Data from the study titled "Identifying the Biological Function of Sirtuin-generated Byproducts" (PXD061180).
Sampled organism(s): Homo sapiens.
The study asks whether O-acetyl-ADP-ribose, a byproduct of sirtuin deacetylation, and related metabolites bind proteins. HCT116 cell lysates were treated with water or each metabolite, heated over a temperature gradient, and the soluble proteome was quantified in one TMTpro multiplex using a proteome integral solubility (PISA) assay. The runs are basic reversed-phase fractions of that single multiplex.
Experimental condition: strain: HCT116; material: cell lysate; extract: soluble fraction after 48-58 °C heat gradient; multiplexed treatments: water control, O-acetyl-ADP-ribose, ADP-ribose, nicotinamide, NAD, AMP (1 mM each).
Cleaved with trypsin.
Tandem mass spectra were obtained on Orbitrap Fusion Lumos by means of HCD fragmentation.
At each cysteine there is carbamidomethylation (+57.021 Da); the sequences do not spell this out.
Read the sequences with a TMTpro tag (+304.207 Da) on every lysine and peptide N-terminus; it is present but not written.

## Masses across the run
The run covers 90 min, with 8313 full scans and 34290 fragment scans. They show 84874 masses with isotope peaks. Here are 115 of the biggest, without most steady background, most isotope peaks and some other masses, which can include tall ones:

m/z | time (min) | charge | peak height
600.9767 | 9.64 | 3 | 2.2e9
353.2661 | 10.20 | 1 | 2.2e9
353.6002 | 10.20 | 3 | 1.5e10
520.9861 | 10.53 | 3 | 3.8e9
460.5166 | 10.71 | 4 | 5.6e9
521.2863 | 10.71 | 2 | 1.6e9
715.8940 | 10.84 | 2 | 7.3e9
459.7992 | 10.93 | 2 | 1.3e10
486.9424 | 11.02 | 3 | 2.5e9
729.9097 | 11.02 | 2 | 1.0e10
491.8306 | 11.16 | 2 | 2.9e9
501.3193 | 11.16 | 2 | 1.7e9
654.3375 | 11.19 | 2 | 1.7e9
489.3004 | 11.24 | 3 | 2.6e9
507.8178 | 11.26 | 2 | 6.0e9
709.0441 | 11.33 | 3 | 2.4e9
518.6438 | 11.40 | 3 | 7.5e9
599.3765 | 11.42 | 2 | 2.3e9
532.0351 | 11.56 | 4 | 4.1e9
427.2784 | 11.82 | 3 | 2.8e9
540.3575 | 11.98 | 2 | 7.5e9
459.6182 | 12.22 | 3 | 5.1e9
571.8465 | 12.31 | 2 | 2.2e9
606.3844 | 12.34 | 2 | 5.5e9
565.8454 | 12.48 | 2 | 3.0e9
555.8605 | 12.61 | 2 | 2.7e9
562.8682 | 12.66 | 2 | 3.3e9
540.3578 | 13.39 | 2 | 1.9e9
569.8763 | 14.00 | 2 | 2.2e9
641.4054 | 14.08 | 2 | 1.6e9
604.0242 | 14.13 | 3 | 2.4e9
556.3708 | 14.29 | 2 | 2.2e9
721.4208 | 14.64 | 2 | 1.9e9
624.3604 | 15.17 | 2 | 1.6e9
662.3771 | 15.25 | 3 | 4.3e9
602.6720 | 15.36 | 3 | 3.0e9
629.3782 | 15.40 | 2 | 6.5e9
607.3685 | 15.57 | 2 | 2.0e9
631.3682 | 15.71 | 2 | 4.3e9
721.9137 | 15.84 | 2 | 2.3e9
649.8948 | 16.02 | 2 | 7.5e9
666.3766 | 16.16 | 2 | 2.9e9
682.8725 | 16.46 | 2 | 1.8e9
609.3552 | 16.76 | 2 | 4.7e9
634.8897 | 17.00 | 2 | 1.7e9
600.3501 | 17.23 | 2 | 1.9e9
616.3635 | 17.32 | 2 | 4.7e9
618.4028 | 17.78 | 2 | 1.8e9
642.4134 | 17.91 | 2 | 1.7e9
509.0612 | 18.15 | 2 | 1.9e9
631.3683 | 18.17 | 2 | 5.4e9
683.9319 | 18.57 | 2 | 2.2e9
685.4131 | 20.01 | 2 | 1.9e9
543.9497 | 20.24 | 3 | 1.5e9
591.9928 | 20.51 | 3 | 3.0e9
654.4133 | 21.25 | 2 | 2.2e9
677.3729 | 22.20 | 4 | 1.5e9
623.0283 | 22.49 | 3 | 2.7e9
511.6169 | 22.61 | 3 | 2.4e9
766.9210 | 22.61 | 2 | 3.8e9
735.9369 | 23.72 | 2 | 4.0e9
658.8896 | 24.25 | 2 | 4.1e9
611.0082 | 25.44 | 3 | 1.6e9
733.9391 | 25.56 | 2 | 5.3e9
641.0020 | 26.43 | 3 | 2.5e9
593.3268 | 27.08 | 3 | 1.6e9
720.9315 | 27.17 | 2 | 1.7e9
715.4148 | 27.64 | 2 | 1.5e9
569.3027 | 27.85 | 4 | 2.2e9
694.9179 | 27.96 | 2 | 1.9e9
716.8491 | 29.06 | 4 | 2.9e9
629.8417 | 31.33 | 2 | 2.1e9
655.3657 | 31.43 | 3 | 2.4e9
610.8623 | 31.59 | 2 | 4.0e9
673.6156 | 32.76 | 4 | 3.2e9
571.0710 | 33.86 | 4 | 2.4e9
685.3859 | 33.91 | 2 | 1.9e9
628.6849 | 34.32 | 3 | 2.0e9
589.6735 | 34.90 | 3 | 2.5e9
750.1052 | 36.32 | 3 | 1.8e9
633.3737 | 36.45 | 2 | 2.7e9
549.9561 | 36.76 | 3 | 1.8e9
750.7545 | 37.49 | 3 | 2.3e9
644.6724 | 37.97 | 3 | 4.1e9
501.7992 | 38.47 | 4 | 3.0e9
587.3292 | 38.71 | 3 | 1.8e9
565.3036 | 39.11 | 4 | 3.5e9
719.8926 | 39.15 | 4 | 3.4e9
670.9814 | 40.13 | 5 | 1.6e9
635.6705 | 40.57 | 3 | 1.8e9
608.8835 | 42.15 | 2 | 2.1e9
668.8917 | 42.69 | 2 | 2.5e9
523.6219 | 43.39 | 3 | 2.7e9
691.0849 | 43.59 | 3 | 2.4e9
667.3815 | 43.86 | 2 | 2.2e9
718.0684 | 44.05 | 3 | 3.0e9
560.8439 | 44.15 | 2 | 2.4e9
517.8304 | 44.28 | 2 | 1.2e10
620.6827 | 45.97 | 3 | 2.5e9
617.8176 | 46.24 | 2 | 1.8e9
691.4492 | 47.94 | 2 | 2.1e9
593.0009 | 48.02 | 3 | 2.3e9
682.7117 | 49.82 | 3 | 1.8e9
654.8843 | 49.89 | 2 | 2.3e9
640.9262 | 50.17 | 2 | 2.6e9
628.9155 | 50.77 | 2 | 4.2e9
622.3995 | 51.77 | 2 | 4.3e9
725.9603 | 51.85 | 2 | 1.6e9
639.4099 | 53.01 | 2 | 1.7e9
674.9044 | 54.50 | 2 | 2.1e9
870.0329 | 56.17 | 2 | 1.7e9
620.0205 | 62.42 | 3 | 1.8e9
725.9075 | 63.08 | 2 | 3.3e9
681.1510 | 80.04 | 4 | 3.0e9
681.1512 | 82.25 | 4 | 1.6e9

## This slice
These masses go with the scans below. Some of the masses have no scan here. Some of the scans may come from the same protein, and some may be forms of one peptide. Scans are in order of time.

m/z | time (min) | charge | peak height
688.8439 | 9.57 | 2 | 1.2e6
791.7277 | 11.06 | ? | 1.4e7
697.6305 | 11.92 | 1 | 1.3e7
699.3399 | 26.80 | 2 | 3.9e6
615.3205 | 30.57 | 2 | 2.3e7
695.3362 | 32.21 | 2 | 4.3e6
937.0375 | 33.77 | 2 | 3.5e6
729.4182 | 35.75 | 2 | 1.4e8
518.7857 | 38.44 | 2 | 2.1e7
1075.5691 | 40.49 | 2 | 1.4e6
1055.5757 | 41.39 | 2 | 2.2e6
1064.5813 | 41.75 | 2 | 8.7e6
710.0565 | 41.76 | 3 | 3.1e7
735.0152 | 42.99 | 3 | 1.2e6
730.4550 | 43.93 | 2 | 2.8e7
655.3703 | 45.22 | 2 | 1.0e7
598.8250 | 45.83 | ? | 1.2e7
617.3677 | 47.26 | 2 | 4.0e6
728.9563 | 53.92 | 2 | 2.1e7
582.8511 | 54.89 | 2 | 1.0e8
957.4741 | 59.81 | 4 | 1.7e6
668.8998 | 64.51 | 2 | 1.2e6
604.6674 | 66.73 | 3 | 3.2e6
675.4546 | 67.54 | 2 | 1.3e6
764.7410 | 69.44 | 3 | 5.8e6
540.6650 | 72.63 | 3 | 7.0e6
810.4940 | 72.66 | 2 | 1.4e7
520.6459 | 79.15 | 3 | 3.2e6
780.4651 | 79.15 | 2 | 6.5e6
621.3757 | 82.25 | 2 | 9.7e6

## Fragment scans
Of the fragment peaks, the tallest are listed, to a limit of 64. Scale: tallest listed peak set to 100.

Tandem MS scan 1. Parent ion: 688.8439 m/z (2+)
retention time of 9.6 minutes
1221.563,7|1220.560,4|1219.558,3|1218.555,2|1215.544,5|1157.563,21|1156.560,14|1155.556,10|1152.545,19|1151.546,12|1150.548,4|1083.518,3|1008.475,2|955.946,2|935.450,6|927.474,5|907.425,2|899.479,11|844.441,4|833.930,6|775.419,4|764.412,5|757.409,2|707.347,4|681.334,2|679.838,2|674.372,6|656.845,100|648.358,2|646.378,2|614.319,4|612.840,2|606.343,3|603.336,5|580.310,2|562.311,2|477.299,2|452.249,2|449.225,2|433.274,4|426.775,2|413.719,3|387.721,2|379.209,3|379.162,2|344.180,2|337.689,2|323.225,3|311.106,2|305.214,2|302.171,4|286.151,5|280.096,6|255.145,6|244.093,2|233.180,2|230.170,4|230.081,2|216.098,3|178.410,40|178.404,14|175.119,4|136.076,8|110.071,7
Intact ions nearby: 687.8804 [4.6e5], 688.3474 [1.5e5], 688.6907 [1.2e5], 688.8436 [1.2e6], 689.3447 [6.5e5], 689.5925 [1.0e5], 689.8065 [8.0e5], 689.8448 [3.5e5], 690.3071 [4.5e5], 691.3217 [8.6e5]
Peptide matches:
1) TAETGYM(ox)QR - probable
What each peak is: {"imm Y": 136.076, "y1": 175.119, "y2-NH3": 286.151, "tag ion": 305.214, "b2": 477.299, "b3": 606.343, "precursor-CH4SO++": 656.845, "precursor-H2O++": 679.838, "y6-CH4SO": 707.347, "b5": 764.412, "a6": 899.479, "y8-CH4SO": 907.425, "b6": 927.474}

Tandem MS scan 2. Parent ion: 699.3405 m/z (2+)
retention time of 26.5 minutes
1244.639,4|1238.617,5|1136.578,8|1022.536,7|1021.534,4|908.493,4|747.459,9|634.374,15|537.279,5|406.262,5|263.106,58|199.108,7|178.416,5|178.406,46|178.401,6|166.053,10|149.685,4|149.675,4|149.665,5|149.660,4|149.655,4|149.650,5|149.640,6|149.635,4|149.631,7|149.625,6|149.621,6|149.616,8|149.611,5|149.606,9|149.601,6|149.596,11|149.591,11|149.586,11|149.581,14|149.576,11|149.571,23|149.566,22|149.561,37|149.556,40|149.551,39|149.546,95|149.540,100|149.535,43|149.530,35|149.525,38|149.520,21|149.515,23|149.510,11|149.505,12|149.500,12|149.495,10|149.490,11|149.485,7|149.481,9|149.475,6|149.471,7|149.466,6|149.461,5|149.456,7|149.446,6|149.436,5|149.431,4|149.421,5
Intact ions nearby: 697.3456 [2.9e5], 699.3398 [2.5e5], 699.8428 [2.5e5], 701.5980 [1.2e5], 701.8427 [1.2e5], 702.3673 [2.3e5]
Peptide matches:
1) TIDLCNNPM(ox) - favoured
What each peak is: {"y1": 166.053, "y2-CH4SO": 199.108, "y2": 263.106, "b1": 406.262, "b3": 634.374, "b4": 747.459, "b6": 1021.534}

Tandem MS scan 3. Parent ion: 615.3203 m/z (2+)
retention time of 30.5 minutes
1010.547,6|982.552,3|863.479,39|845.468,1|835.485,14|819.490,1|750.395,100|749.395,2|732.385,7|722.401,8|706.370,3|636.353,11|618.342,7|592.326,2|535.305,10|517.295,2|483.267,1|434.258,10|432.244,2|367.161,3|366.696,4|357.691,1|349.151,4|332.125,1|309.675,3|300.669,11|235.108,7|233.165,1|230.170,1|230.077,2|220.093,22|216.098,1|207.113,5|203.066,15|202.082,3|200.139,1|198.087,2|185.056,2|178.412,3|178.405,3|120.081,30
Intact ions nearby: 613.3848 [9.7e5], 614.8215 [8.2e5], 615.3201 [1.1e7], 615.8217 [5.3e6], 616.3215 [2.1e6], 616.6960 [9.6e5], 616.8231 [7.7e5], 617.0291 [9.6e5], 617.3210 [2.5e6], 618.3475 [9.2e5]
Peptide matches:
1) ETTNIFSN - secure
What each peak is: {"imm F": 120.081, "TN-H2O internal": 198.087, "y2-H2O": 202.082, "y2-NH3": 203.066, "FS-CO internal": 207.113, "TN internal": 216.098, "y2": 220.093, "FS internal": 235.108, "y3-H2O": 349.151, "y3": 367.161, "b1": 434.258, "b2-H2O": 517.295, "b2": 535.305, "b3-H2O": 618.342, "b3": 636.353, "a4": 722.401, "b4-H2O": 732.385, "b4": 750.395, "a5": 835.485, "b5-H2O": 845.468, "b5": 863.479, "a6": 982.552, "b6": 1010.547}

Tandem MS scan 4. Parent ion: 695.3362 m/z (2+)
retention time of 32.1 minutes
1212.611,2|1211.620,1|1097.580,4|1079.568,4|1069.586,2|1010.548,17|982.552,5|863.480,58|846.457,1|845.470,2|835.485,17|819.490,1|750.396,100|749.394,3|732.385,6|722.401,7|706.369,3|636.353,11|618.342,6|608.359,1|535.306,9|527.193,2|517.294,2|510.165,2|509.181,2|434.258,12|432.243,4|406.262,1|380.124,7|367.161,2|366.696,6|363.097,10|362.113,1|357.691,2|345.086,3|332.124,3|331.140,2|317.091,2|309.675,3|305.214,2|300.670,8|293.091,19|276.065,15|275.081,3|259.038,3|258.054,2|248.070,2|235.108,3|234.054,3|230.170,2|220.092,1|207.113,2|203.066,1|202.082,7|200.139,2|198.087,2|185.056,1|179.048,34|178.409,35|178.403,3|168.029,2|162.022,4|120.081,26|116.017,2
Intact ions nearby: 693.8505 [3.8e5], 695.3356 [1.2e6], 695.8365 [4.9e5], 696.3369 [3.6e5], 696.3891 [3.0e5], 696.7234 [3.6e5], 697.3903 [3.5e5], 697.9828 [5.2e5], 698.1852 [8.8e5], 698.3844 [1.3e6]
Relative to scan 3, this peptide measures about 160.03 Da heavier. Recurring here: scan 3's b1, b2, b3, b4, b5 and b6. Moved by the same mass: scan 3's y2 to 380.124 (y3 here), y3 to 527.193 (y4 here).
Peptide matches:
1) ETTNIFSNC - secure
What each peak is: {"imm F": 120.081, "y1": 179.048, "SN internal": 202.082, "FS-CO internal": 207.113, "FS internal": 235.108, "y2-H2O": 275.081, "y2-NH3": 276.065, "y2": 293.091, "tag ion": 305.214, "y3-H2O": 362.113, "y3-NH3": 363.097, "y3": 380.124, "a1": 406.262, "b1": 434.258, "y4-H2O": 509.181, "y4-NH3": 510.165, "b2-H2O": 517.294, "y4": 527.193, "b2": 535.306, "a3": 608.359, "b3-H2O": 618.342, "b3": 636.353, "a4": 722.401, "b4-H2O": 732.385, "b4": 750.396, "a5": 835.485, "b5-H2O": 845.470, "b5-NH3": 846.457, "b5": 863.480, "a6": 982.552, "b6": 1010.548, "a7": 1069.586, "b7-H2O": 1079.568, "b7": 1097.580, "b8": 1211.620}

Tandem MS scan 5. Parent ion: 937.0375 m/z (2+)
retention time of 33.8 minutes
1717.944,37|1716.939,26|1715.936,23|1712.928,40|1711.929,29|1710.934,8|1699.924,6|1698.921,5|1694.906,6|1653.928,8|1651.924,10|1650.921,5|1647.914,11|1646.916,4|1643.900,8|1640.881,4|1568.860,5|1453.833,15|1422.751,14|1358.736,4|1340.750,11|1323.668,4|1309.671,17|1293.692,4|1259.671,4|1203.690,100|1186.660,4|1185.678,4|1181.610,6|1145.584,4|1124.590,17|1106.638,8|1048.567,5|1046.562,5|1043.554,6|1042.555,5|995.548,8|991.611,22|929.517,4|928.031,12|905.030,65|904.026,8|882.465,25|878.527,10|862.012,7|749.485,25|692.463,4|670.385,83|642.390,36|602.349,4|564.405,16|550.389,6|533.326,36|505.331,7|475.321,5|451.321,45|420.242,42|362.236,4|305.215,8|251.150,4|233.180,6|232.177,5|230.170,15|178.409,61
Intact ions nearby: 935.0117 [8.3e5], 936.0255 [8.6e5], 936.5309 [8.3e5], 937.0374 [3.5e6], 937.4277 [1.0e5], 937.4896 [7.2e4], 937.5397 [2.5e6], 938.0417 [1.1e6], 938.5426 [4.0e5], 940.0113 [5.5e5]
Peptide matches:
1) DLHPDLEGQLK - secure
What each peak is: {"LH internal": 251.150, "tag ion": 305.215, "b1": 420.242, "y1": 451.321, "a2": 505.331, "b2": 533.326, "y2": 564.405, "y8++": 602.349, "a3": 642.390, "b3": 670.385, "y3": 692.463, "y4": 749.485, "y5": 878.527, "b5": 882.465, "precursor-H2O++": 928.031, "y6": 991.611, "b6": 995.548, "y7": 1106.638, "b7": 1124.590, "b8": 1181.610, "y8-H2O": 1185.678, "y8-NH3": 1186.660, "y8": 1203.690, "b9": 1309.671, "y9": 1340.750, "b10": 1422.751, "y10": 1453.833}

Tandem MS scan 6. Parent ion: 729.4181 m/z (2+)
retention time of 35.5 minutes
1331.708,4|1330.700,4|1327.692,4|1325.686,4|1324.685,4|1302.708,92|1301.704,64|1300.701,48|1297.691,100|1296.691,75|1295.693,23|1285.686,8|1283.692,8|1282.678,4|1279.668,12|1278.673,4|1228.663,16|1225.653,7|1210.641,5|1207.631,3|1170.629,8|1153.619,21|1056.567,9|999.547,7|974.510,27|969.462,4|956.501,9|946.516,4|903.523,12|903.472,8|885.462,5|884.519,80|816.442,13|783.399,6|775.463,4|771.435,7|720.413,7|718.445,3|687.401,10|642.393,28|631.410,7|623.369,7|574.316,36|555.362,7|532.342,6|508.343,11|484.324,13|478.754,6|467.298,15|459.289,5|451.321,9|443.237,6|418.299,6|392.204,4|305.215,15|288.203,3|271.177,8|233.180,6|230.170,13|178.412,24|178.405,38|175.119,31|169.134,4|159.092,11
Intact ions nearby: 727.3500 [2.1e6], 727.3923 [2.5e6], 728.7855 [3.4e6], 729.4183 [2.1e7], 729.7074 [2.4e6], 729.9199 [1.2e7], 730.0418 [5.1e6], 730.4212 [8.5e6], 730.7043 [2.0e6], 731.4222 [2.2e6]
Peptide matches: none found

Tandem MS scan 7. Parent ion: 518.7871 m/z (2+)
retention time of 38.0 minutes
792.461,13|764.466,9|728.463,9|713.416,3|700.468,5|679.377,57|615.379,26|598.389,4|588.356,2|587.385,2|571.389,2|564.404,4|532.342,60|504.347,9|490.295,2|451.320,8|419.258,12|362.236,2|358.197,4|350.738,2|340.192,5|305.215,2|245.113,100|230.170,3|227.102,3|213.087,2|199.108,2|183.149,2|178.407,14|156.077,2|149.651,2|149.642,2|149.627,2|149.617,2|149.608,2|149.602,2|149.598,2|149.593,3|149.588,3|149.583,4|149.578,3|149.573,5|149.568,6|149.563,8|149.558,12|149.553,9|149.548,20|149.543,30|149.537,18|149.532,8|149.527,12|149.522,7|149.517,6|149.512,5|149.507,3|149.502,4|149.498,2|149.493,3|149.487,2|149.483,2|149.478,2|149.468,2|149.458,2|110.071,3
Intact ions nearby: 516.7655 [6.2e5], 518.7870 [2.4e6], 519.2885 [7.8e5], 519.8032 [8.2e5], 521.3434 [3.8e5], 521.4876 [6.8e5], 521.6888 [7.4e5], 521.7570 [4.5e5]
Peptide matches:
1) GGIM(ox)LPE - probable
What each peak is: {"y2-H2O": 227.102, "y2": 245.113, "tag ion": 305.215, "y3": 358.197, "b1": 362.236, "b2": 419.258, "a3": 504.347, "b3": 532.342, "b4-CH4SO": 615.379, "b4": 679.377, "b5-CH4SO": 728.463, "a5": 764.466, "b5": 792.461}

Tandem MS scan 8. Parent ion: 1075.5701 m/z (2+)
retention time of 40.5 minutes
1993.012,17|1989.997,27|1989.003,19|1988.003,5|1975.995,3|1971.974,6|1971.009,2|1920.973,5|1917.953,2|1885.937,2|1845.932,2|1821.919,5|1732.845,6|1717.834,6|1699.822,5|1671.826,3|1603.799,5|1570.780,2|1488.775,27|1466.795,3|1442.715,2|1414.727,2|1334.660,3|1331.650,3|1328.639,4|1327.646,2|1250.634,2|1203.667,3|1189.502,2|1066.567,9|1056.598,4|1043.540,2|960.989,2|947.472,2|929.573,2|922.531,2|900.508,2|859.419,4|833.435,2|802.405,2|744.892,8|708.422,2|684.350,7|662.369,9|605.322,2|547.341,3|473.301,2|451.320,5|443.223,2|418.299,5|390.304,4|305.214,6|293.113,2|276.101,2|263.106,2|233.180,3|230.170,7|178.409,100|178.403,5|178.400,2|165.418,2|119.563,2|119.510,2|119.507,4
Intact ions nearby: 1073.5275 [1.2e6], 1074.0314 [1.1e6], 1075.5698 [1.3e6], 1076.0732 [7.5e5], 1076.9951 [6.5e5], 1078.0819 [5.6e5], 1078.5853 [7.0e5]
Peptide matches: no peptide assigned

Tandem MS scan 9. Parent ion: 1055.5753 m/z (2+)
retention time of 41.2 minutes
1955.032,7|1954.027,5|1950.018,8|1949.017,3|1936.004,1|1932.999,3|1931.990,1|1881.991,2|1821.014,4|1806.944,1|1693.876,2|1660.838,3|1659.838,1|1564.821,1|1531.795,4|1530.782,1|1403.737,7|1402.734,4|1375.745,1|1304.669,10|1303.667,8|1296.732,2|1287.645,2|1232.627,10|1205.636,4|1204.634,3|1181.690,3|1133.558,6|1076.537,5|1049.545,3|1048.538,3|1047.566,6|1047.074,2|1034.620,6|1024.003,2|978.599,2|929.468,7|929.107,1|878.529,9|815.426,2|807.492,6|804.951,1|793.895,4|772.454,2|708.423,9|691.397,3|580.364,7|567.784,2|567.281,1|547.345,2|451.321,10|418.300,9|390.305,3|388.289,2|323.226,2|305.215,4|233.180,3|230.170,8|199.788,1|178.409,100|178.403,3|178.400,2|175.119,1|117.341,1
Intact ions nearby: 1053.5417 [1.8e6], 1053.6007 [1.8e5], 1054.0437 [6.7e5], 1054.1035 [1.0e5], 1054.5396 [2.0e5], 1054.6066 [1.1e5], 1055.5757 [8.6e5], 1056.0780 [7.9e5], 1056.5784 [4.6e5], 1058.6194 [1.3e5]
Peptide matches:
1) IED(-h2o)GNNFGVAVQEK - probable
What each peak is: {"tag ion": 305.215, "a1": 390.305, "b1": 418.300, "y1": 451.321, "b2": 547.345, "y2": 580.364, "y3-NH3": 691.397, "y3": 708.423, "y4": 807.492, "b5": 815.426, "y5": 878.529, "b6": 929.468, "y7": 1034.620, "precursor-NH3++": 1047.074, "a7": 1048.538, "a7 13C": 1049.545, "b7": 1076.537, "b8": 1133.558, "y8": 1181.690, "a9": 1204.634, "a9 13C": 1205.636, "b9": 1232.627, "b10": 1303.667, "b10 13C": 1304.669, "b11": 1402.734, "b12": 1530.782, "b13": 1659.838}

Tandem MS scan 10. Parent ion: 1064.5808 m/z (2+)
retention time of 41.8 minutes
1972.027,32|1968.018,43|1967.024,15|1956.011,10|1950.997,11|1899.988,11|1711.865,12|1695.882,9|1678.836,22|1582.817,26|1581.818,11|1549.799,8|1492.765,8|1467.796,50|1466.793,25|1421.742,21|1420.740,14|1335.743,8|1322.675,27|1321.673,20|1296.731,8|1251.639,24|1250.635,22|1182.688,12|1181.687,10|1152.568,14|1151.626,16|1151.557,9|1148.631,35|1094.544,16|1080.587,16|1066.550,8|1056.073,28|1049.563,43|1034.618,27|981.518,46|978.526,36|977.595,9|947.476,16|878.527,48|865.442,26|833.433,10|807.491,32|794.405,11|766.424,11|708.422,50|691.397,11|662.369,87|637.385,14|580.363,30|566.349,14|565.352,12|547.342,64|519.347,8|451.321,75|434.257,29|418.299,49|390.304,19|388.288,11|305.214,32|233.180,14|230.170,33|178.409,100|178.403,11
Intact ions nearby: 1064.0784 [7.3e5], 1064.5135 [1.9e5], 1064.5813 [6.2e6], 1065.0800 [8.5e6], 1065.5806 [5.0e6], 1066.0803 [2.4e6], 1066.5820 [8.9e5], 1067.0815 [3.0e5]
Relative to scan 9, this peptide measures about 18.01 Da heavier. The peaks in common include scan 9's b2, y1, y2, y3, y4, y5, y7 and y8. Moved by the same mass: scan 9's b5 to 833.433, b6 to 947.476, b7 to 1094.544, b8 to 1151.557, b9 to 1250.635.
Peptide matches:
1) IEDGNNFGVAVQEK - secure
What each peak is: {"tag ion": 305.214, "a1": 390.304, "b1": 418.299, "y1": 451.321, "a2": 519.347, "b2": 547.342, "y2": 580.363, "b3": 662.369, "y3-NH3": 691.397, "y3": 708.422, "y4": 807.491, "b5": 833.433, "y5": 878.527, "b6": 947.476, "y6": 977.595, "y7": 1034.618, "precursor-NH3++": 1056.073, "a7": 1066.550, "b7": 1094.544, "b8": 1151.557, "y8": 1181.687, "y8 13C": 1182.688, "b9": 1250.635, "b9 13C": 1251.639, "b10": 1321.673, "b10 13C": 1322.675, "b11": 1420.740, "b11 13C": 1421.742, "y11": 1466.793, "y12": 1581.818}

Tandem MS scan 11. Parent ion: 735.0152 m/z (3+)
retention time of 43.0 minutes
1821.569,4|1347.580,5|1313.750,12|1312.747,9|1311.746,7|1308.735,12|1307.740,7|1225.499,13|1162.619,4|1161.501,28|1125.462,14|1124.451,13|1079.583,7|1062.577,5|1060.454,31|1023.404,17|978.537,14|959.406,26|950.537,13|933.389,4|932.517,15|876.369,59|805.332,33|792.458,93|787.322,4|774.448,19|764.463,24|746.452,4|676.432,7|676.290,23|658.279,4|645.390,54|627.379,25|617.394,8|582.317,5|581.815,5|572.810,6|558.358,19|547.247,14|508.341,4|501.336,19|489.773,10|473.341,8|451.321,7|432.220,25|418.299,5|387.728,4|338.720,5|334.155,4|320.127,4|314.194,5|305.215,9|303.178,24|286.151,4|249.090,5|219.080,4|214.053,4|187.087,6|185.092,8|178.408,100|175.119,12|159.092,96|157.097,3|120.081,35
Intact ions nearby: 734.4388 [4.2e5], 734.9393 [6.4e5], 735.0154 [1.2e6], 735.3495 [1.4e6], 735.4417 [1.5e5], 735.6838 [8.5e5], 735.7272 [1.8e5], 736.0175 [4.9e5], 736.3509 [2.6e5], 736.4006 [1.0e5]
Peptide matches:
1) PVGSFWTTM(ox)AEEDEQR - secure
What each peak is: {"imm F": 120.081, "VG internal": 157.097, "imm W": 159.092, "y1": 175.119, "M(ox)A internal": 219.080, "TM(ox) internal": 249.090, "y2-NH3": 286.151, "y2": 303.178, "tag ion": 305.215, "TM(ox)A internal": 320.127, "FW internal": 334.155, "y3": 432.220, "a2": 473.341, "b2": 501.336, "y4": 547.247, "b3": 558.358, "a4": 617.394, "b4-H2O": 627.379, "b4": 645.390, "y5-H2O": 658.279, "y5": 676.290, "a5": 764.463, "b5-H2O": 774.448, "y6-H2O": 787.322, "b5": 792.458, "y6": 805.332, "y7": 876.369, "a6": 950.537, "y8-CH4SO": 959.406, "b6": 978.537, "y8": 1023.404, "y9-CH4SO": 1060.454, "b7": 1079.583, "y9": 1124.451, "y9 13C": 1125.462, "y10-CH4SO": 1161.501, "b8-H2O": 1162.619, "y10": 1225.499, "y11-CH4SO": 1347.580}

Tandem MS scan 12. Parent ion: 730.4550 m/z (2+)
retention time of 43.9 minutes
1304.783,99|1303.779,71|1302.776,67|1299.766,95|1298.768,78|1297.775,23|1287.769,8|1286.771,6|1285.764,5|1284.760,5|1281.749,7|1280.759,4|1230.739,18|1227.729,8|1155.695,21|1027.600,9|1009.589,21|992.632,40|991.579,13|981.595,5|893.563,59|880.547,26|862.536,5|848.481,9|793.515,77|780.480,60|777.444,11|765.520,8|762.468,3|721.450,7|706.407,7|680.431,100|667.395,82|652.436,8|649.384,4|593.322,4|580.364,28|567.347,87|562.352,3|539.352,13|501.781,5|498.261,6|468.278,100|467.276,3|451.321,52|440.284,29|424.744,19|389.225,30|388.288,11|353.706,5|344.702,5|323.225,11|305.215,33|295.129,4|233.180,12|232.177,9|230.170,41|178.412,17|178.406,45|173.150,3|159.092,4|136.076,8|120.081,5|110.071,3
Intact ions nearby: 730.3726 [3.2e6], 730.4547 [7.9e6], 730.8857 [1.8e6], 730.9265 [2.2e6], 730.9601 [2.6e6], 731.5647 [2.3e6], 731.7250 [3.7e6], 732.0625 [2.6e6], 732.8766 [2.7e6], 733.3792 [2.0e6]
Peptide matches:
1) YVLISEK - favoured
2) YLVISEK - outside chance
What each peak is (top candidate): {"imm Y": 136.076, "tag ion": 305.215, "a1": 440.284, "y1": 451.321, "b1": 468.278, "a2": 539.352, "y2-H2O": 562.352, "b2": 567.347, "y2": 580.364, "y3-H2O": 649.384, "a3": 652.436, "y3": 667.395, "b3": 680.431, "precursor-H2O++": 721.450, "y4-H2O": 762.468, "a4": 765.520, "y4": 780.480, "b4": 793.515, "b5-H2O": 862.536, "b5": 880.547, "y5": 893.563, "a6": 981.595, "b6-H2O": 991.579, "y6": 992.632, "b6": 1009.589}

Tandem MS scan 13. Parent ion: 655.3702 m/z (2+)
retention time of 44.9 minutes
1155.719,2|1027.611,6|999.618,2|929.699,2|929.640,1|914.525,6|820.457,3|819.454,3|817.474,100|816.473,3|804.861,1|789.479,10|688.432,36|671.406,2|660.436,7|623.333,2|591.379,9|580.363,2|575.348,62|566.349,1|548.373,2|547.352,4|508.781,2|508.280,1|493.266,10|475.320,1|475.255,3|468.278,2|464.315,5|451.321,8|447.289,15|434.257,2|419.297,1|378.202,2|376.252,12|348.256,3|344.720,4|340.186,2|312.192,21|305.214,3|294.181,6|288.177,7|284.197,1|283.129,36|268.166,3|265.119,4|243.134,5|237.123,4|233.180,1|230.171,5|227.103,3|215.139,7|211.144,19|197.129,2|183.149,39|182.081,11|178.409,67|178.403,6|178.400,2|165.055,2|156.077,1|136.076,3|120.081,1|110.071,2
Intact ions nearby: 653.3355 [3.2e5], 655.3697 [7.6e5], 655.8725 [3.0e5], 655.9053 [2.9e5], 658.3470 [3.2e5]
Peptide matches:
1) AAQLEPITY - secure
What each peak is: {"imm Y": 136.076, "y1": 182.081, "PI-CO internal": 183.149, "IT-H2O internal": 197.129, "PI internal": 211.144, "IT internal": 215.139, "EP internal": 227.103, "LE internal": 243.134, "y2-H2O": 265.119, "y2": 283.129, "PIT-H2O internal": 294.181, "tag ion": 305.214, "PIT internal": 312.192, "LEP internal": 340.186, "a1": 348.256, "b1": 376.252, "y3-H2O": 378.202, "a2": 419.297, "b2": 447.289, "y4-H2O": 475.255, "y4": 493.266, "a3": 547.352, "b3": 575.348, "a4": 660.436, "b4-NH3": 671.406, "b4": 688.432, "a5": 789.479, "b5": 817.474, "b6": 914.525, "a7": 999.618, "b7": 1027.611}

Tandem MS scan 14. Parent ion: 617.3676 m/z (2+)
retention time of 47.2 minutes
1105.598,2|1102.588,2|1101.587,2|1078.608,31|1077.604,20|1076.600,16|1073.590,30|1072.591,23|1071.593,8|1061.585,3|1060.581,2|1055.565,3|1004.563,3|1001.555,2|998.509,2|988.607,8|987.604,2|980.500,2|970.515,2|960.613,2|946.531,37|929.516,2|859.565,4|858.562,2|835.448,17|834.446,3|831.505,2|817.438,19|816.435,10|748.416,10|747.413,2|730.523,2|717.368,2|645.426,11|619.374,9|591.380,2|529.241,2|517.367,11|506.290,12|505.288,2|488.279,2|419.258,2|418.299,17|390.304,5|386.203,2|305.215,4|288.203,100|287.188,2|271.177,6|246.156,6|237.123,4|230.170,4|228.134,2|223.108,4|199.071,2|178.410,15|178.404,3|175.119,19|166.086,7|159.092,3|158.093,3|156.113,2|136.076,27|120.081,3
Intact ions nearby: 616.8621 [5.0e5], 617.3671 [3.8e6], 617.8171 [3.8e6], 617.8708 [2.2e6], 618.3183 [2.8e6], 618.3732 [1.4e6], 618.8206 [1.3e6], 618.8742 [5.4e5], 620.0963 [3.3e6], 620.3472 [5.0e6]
Peptide matches:
1) IVQWDIR - secure
What each peak is: {"y1-NH3": 158.093, "imm W": 159.092, "y1": 175.119, "VQ internal": 228.134, "y2-NH3": 271.177, "y2": 288.203, "tag ion": 305.215, "y3-NH3": 386.203, "a1": 390.304, "b1": 418.299, "b2": 517.367, "VQWD internal": 529.241, "b3": 645.426, "y5": 717.368, "y6": 816.435, "b4": 831.505, "b5": 946.531}

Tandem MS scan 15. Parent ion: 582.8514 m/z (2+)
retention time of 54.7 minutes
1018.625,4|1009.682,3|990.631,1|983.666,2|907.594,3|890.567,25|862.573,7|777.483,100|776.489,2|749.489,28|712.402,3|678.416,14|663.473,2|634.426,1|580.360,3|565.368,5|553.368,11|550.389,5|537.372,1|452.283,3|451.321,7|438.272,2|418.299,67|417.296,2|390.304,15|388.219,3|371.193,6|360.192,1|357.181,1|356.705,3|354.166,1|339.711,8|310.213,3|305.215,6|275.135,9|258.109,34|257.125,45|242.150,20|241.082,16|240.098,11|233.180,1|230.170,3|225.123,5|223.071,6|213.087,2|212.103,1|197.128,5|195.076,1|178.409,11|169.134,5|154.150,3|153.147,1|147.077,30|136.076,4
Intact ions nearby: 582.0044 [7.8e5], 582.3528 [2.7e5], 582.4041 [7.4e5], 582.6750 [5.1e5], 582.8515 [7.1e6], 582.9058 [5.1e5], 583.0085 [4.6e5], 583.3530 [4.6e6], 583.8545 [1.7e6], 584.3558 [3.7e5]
Peptide matches:
1) LYPVLQQ - probable
What each peak is: {"imm Y": 136.076, "y1": 147.077, "PV-CO internal": 169.134, "PV internal": 197.128, "LQ internal": 242.150, "y2-H2O": 257.125, "y2-NH3": 258.109, "y2": 275.135, "tag ion": 305.215, "PVL internal": 310.213, "YPV internal": 360.192, "y3-NH3": 371.193, "y3": 388.219, "a1": 390.304, "b1": 418.299, "PVLQ internal": 438.272, "a2": 553.368, "b3": 678.416, "a4": 749.489, "b4": 777.483, "a5": 862.573, "b5": 890.567, "a6": 990.631, "b6": 1018.625}

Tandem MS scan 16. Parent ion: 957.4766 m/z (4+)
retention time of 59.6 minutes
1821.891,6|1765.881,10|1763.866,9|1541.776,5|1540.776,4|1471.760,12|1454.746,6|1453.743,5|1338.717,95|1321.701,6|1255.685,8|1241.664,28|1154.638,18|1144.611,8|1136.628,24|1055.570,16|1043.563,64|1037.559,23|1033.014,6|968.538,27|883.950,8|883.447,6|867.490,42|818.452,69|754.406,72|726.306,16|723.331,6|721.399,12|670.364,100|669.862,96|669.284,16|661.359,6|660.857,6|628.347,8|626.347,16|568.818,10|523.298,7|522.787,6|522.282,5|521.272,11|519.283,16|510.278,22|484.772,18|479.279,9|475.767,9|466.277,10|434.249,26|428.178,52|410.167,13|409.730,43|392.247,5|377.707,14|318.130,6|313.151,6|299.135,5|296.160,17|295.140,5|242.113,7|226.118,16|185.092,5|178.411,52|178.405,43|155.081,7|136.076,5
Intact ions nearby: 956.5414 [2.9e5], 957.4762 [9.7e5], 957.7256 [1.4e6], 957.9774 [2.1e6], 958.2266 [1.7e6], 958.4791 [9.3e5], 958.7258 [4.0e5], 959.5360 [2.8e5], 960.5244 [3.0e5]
Peptide matches:
1) SSFQITSVTTDYEGPGSPGASDPPTPQPPTGPPPR - secure
What each peak is: {"imm Y": 136.076, "GP internal": 155.081, "SP internal": 185.092, "PQ internal": 226.118, "PGS internal": 242.113, "PPT internal": 296.160, "GPGS internal": 299.135, "SPGA internal": 313.151, "TTD internal": 318.130, "b1": 392.247, "y8++": 409.730, "PGASD internal": 428.178, "y4": 466.277, "b2": 479.279, "PPTPQ internal": 521.272, "y10++": 522.282, "y10++ 13C": 522.787, "y5": 523.298, "b3": 626.347, "y13-H2O++": 660.857, "y13-H2O++ 13C": 661.359, "y13++": 669.862, "y13++ 13C": 670.364, "y7": 721.399, "b4": 754.406, "y8": 818.452, "b5": 867.490, "y18++": 883.447, "y18++ 13C": 883.950, "b6": 968.538, "b7-H2O": 1037.559, "y10": 1043.563, "b7": 1055.570, "b8-H2O": 1136.628, "y11": 1144.611, "b8": 1154.638, "y12": 1241.664, "b9": 1255.685, "y13-NH3": 1321.701, "y13": 1338.717, "y14": 1453.743, "b11-NH3": 1454.746, "b11": 1471.760, "y15": 1540.776, "y15 13C": 1541.776, "b13": 1763.866, "y18": 1765.881}

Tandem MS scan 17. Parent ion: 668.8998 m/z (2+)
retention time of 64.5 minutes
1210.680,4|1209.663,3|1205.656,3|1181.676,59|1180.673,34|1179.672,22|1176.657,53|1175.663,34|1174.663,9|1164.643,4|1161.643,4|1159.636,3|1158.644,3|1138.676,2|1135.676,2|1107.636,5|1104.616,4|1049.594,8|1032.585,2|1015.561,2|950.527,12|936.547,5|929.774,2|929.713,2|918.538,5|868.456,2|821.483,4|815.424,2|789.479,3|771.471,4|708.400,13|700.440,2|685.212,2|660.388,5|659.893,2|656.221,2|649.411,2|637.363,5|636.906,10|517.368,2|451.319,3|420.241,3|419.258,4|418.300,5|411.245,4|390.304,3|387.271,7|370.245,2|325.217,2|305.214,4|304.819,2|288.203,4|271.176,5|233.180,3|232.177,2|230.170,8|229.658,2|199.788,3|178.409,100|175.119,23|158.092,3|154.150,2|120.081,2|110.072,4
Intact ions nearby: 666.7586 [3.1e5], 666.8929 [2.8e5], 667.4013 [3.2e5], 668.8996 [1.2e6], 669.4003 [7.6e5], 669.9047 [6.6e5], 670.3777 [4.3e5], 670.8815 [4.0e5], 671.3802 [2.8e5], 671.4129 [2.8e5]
Peptide matches:
1) NFAALEVLR - secure
What each peak is: {"imm F": 120.081, "y1-NH3": 158.092, "y1": 175.119, "y2-NH3": 271.176, "y2": 288.203, "tag ion": 305.214, "y3-NH3": 370.245, "y3": 387.271, "b1": 419.258, "b3": 637.363, "precursor-H2O++": 659.893, "precursor-NH3++": 660.388, "y6": 700.440, "b4": 708.400, "y7": 771.471, "b5": 821.483, "y8": 918.538, "b6": 950.527, "b7": 1049.594}

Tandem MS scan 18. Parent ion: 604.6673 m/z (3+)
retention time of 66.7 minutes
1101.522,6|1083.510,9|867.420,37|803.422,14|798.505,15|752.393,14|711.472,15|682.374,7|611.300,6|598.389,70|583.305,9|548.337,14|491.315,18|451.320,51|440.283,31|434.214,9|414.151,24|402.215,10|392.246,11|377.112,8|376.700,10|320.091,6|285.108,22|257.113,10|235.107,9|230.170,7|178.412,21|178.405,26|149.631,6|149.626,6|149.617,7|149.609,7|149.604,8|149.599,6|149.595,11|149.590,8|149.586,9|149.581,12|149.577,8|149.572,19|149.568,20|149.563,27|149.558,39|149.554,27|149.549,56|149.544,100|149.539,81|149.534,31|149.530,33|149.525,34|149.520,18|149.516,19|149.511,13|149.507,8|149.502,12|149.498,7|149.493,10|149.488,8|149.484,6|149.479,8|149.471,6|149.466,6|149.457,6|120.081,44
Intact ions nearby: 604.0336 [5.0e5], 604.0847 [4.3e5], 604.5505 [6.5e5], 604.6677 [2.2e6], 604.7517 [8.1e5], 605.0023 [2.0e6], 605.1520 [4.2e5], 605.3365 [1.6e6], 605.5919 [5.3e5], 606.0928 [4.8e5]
Peptide matches:
1) SVGGM(ox)DFSLFK - secure
What each peak is: {"imm F": 120.081, "GM(ox)D internal": 320.091, "GGM(ox)D internal": 377.112, "b1": 392.246, "y1": 451.320, "b2": 491.315, "b3": 548.337, "y2": 598.389, "y3": 711.472, "b5": 752.393, "y4": 798.505, "b6-CH4SO": 803.422, "b6": 867.420, "b8-H2O": 1083.510, "b8": 1101.522}

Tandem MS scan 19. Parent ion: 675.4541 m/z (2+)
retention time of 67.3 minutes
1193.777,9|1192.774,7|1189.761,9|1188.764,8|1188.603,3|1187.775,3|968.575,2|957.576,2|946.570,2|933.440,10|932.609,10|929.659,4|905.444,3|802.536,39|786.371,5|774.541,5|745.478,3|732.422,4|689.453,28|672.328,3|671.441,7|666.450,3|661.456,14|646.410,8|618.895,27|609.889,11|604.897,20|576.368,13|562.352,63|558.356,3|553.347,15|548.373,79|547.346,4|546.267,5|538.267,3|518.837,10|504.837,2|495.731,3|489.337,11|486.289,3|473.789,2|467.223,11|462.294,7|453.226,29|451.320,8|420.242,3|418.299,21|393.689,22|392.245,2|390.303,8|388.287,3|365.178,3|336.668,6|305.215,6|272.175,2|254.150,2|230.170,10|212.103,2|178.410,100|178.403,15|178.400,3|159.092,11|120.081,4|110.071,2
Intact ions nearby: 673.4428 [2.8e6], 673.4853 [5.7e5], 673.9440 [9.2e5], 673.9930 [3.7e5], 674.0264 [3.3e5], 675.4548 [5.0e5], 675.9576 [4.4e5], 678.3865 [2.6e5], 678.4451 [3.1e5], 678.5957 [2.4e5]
Peptide matches:
1) IASLIPK - secure
What each peak is: {"tag ion": 305.215, "a1": 390.303, "b1": 418.299, "y1": 451.320, "b2": 489.337, "y2": 548.373, "b3-H2O": 558.356, "b3": 576.368, "y3": 661.456, "precursor-H2O++": 666.450, "b4-H2O": 671.441, "b4": 689.453, "y4": 774.541, "b5": 802.536, "y6": 932.609}

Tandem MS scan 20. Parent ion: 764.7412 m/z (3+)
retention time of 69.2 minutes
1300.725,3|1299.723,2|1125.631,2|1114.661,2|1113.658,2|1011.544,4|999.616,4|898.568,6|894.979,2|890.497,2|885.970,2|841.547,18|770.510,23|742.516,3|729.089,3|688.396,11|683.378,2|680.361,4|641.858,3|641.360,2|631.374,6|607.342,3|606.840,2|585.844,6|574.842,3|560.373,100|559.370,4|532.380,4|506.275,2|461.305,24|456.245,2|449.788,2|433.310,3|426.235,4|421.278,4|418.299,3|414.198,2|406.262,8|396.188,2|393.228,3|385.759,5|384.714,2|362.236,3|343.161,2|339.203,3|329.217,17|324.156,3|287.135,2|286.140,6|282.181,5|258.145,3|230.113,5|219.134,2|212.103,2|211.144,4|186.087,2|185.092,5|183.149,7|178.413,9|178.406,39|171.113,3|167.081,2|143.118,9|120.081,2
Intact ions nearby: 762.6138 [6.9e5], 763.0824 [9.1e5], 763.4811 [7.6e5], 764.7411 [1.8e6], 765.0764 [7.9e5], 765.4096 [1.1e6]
Peptide matches:
1) GVVPLAGTDGETTTQGLDGLS - probable
What each peak is: {"GL-CO internal": 143.118, "GL internal": 171.113, "PL-CO internal": 183.149, "QG internal": 186.087, "PL internal": 211.144, "TQ-H2O internal": 212.103, "y2": 219.134, "TQ internal": 230.113, "y3-H2O": 258.145, "PLA internal": 282.181, "GLD internal": 286.140, "TQG internal": 287.135, "PLAG internal": 339.203, "GLDG internal": 343.161, "b1": 362.236, "QGLD internal": 414.198, "a2": 433.310, "b2": 461.305, "a3": 532.380, "b3": 560.373, "a5": 742.516, "b5": 770.510, "b6": 841.547, "b7": 898.568, "b8": 999.616}

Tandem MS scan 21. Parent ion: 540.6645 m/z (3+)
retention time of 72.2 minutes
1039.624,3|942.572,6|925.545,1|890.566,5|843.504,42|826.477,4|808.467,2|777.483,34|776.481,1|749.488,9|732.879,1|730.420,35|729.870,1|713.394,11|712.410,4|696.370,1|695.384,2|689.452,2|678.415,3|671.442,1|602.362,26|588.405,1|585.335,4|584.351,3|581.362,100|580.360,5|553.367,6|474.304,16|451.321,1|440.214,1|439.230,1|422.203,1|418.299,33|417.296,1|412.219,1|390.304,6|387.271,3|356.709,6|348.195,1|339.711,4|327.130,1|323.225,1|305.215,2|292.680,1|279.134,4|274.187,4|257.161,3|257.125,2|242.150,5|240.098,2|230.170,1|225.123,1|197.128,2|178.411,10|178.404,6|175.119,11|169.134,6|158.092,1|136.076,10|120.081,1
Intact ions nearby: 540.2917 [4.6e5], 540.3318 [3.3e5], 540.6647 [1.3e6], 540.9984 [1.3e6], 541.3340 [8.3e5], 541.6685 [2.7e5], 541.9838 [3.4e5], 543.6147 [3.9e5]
Compared with scan 15, the neutral mass is about 455.28 Da heavier. Shared peaks include that scan's b1, b3, b4 and b5. Moved by the same mass: scan 15's y1 to 602.362 (y5 here), y2 to 730.420 (y6 here), y3 to 843.504 (y7 here).
Peptide matches:
1) LYPVLQQSLVR - secure
What each peak is: {"imm Y": 136.076, "y1-NH3": 158.092, "PV-CO internal": 169.134, "y1": 175.119, "PV internal": 197.128, "LQ internal": 242.150, "QQ internal": 257.125, "y2-NH3": 257.161, "y2": 274.187, "y5-H2O++": 292.680, "tag ion": 305.215, "y6-H2O++": 356.709, "y3": 387.271, "a1": 390.304, "b1": 418.299, "y4": 474.304, "a2": 553.367, "b2": 581.362, "y5-H2O": 584.351, "y5-NH3": 585.335, "y5": 602.362, "b3": 678.415, "y6-H2O": 712.410, "y6-NH3": 713.394, "y6": 730.420, "a4": 749.488, "b4": 777.483, "y7-NH3": 826.477, "y7": 843.504, "b5": 890.566, "y8-NH3": 925.545, "y8": 942.572, "y9": 1039.624}

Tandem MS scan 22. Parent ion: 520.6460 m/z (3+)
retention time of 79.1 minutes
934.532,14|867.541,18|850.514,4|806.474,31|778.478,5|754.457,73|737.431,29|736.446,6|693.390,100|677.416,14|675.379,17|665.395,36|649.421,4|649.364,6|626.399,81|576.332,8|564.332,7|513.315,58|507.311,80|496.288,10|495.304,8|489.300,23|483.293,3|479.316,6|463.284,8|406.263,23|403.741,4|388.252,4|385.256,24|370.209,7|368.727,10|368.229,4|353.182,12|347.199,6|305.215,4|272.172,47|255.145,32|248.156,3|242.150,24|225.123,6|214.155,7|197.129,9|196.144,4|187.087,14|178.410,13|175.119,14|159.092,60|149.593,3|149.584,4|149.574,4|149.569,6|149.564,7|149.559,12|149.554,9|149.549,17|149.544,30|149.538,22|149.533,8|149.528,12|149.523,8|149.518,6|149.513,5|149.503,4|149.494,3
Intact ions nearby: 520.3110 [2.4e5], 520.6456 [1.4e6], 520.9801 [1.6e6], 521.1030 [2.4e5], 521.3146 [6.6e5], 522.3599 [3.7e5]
Peptide matches:
1) TTWLQLQIPR - secure
What each peak is: {"imm W": 159.092, "y1": 175.119, "LQ-CO internal": 214.155, "LQ internal": 242.150, "y2-NH3": 255.145, "y2": 272.172, "tag ion": 305.215, "y3-NH3": 368.229, "QLQ internal": 370.209, "y3": 385.256, "b1": 406.263, "a2": 479.316, "LQLQ internal": 483.293, "b2-H2O": 489.300, "y4-H2O": 495.304, "y4-NH3": 496.288, "b2": 507.311, "y4": 513.315, "y5": 626.399, "a3": 665.395, "b3-H2O": 675.379, "b3": 693.390, "y6-NH3": 737.431, "y6": 754.457, "a4": 778.478, "b4": 806.474, "y7-NH3": 850.514, "y7": 867.541, "b5": 934.532}

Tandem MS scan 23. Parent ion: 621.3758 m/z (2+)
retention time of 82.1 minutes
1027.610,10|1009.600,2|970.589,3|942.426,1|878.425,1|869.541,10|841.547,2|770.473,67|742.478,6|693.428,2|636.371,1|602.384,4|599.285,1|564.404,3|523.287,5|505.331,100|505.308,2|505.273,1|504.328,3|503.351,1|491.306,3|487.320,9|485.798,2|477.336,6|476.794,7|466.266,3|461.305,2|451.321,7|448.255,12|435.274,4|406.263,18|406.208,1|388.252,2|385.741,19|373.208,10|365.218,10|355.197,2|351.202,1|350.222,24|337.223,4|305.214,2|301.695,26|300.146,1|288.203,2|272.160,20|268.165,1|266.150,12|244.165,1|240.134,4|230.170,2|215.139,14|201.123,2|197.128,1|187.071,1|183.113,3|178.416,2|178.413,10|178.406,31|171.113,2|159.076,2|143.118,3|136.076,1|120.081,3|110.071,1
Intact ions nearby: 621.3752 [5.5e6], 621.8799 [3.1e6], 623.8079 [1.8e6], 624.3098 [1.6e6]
Peptide matches:
1) TVPPAVPGVT - secure
What each peak is: {"AV-CO internal": 143.118, "AV internal": 171.113, "VP internal": 197.128, "y2-H2O": 201.123, "PPA internal": 266.150, "PAV internal": 268.165, "tag ion": 305.214, "y4-H2O": 355.197, "VPPA internal": 365.218, "y4": 373.208, "b1": 406.263, "a2": 477.336, "b2-H2O": 487.320, "b2": 505.331, "b3": 602.384, "a5": 742.478, "b5": 770.473, "a6": 841.547, "b6": 869.541}

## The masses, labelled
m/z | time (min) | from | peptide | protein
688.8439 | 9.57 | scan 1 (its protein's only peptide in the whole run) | TAETGYM(ox)QR | POLR3A (rests on one peptide)
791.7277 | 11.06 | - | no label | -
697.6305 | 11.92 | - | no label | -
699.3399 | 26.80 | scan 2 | TIDLCNNPM(ox) (uncertain) | UGGT1, if the peptide is right
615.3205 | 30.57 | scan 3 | ETTNIFSN | ATXN10
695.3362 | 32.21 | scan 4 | ETTNIFSNC | ATXN10
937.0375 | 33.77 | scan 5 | DLHPDLEGQLK | UGGT1
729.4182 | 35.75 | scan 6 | no label | -
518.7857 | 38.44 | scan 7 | GGIM(ox)LPE | HSPE1
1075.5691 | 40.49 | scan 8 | no label | -
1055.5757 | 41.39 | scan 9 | IED(-h2o)GNNFGVAVQEK | PSME1
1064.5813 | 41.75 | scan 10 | IEDGNNFGVAVQEK | PSME1
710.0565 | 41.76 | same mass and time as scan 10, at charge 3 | IEDGNNFGVAVQEK | PSME1
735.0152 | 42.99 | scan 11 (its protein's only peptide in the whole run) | PVGSFWTTM(ox)AEEDEQR | CKAP2 (rests on one peptide)
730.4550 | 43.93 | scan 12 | YVLISEK (uncertain) | -
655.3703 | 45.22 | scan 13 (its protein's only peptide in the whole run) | AAQLEPITY | RHOF (rests on one peptide)
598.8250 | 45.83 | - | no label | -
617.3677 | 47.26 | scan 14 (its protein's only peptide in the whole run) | IVQWDIR | CDC40 (rests on one peptide)
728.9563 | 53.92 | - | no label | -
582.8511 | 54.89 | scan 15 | LYPVLQQ | EXOSC6
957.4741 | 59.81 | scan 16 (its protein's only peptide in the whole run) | SSFQITSVTTDYEGPGSPGASDPPTPQPPTGPPPR | TSC22D4 (rests on one peptide)
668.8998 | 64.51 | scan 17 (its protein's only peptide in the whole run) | NFAALEVLR | UAP1L1 (rests on one peptide)
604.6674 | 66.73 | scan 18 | SVGGM(ox)DFSLFK | UGGT1
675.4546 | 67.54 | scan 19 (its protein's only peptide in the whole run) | IASLIPK | NAV3 (rests on one peptide)
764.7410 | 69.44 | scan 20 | GVVPLAGTDGETTTQGLDGLS | ALDOC
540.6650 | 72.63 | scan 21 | LYPVLQQSLVR | EXOSC6
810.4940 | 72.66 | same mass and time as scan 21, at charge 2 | LYPVLQQSLVR | EXOSC6
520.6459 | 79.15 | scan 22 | TTWLQLQIPR | PSME1
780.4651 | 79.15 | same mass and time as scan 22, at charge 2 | TTWLQLQIPR | PSME1
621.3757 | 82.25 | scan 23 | TVPPAVPGVT | ALDOC

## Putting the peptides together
- Scans 3 and 4: 2 peptides of Ataxin-10 (ATXN10, Q9UBB4). These scans cover residues 346-354 of its 475 residues.
- Scans 5 and 18: 2 peptides of UDP-glucose:glycoprotein glucosyltransferase 1 (UGGT1, Q9NYU2). These scans cover residues 292-302 and 852-862 of its 1555 residues. Scan 2 may belong here too.
- Scans 9, 10 and 22: 2 peptides of Proteasome activator complex subunit 1 (PSME1, Q06323). These scans cover residues 132-155 of its 249 residues.
- Scans 15 and 21: 2 peptides of Exosome complex component MTR3 (EXOSC6, Q5RKV6). These scans cover residues 251-261 of its 272 residues.
- Scans 20 and 23: 2 peptides of Fructose-bisphosphate aldolase C (ALDOC, P09972). These scans cover residues 112-132 and 260-269 of its 364 residues.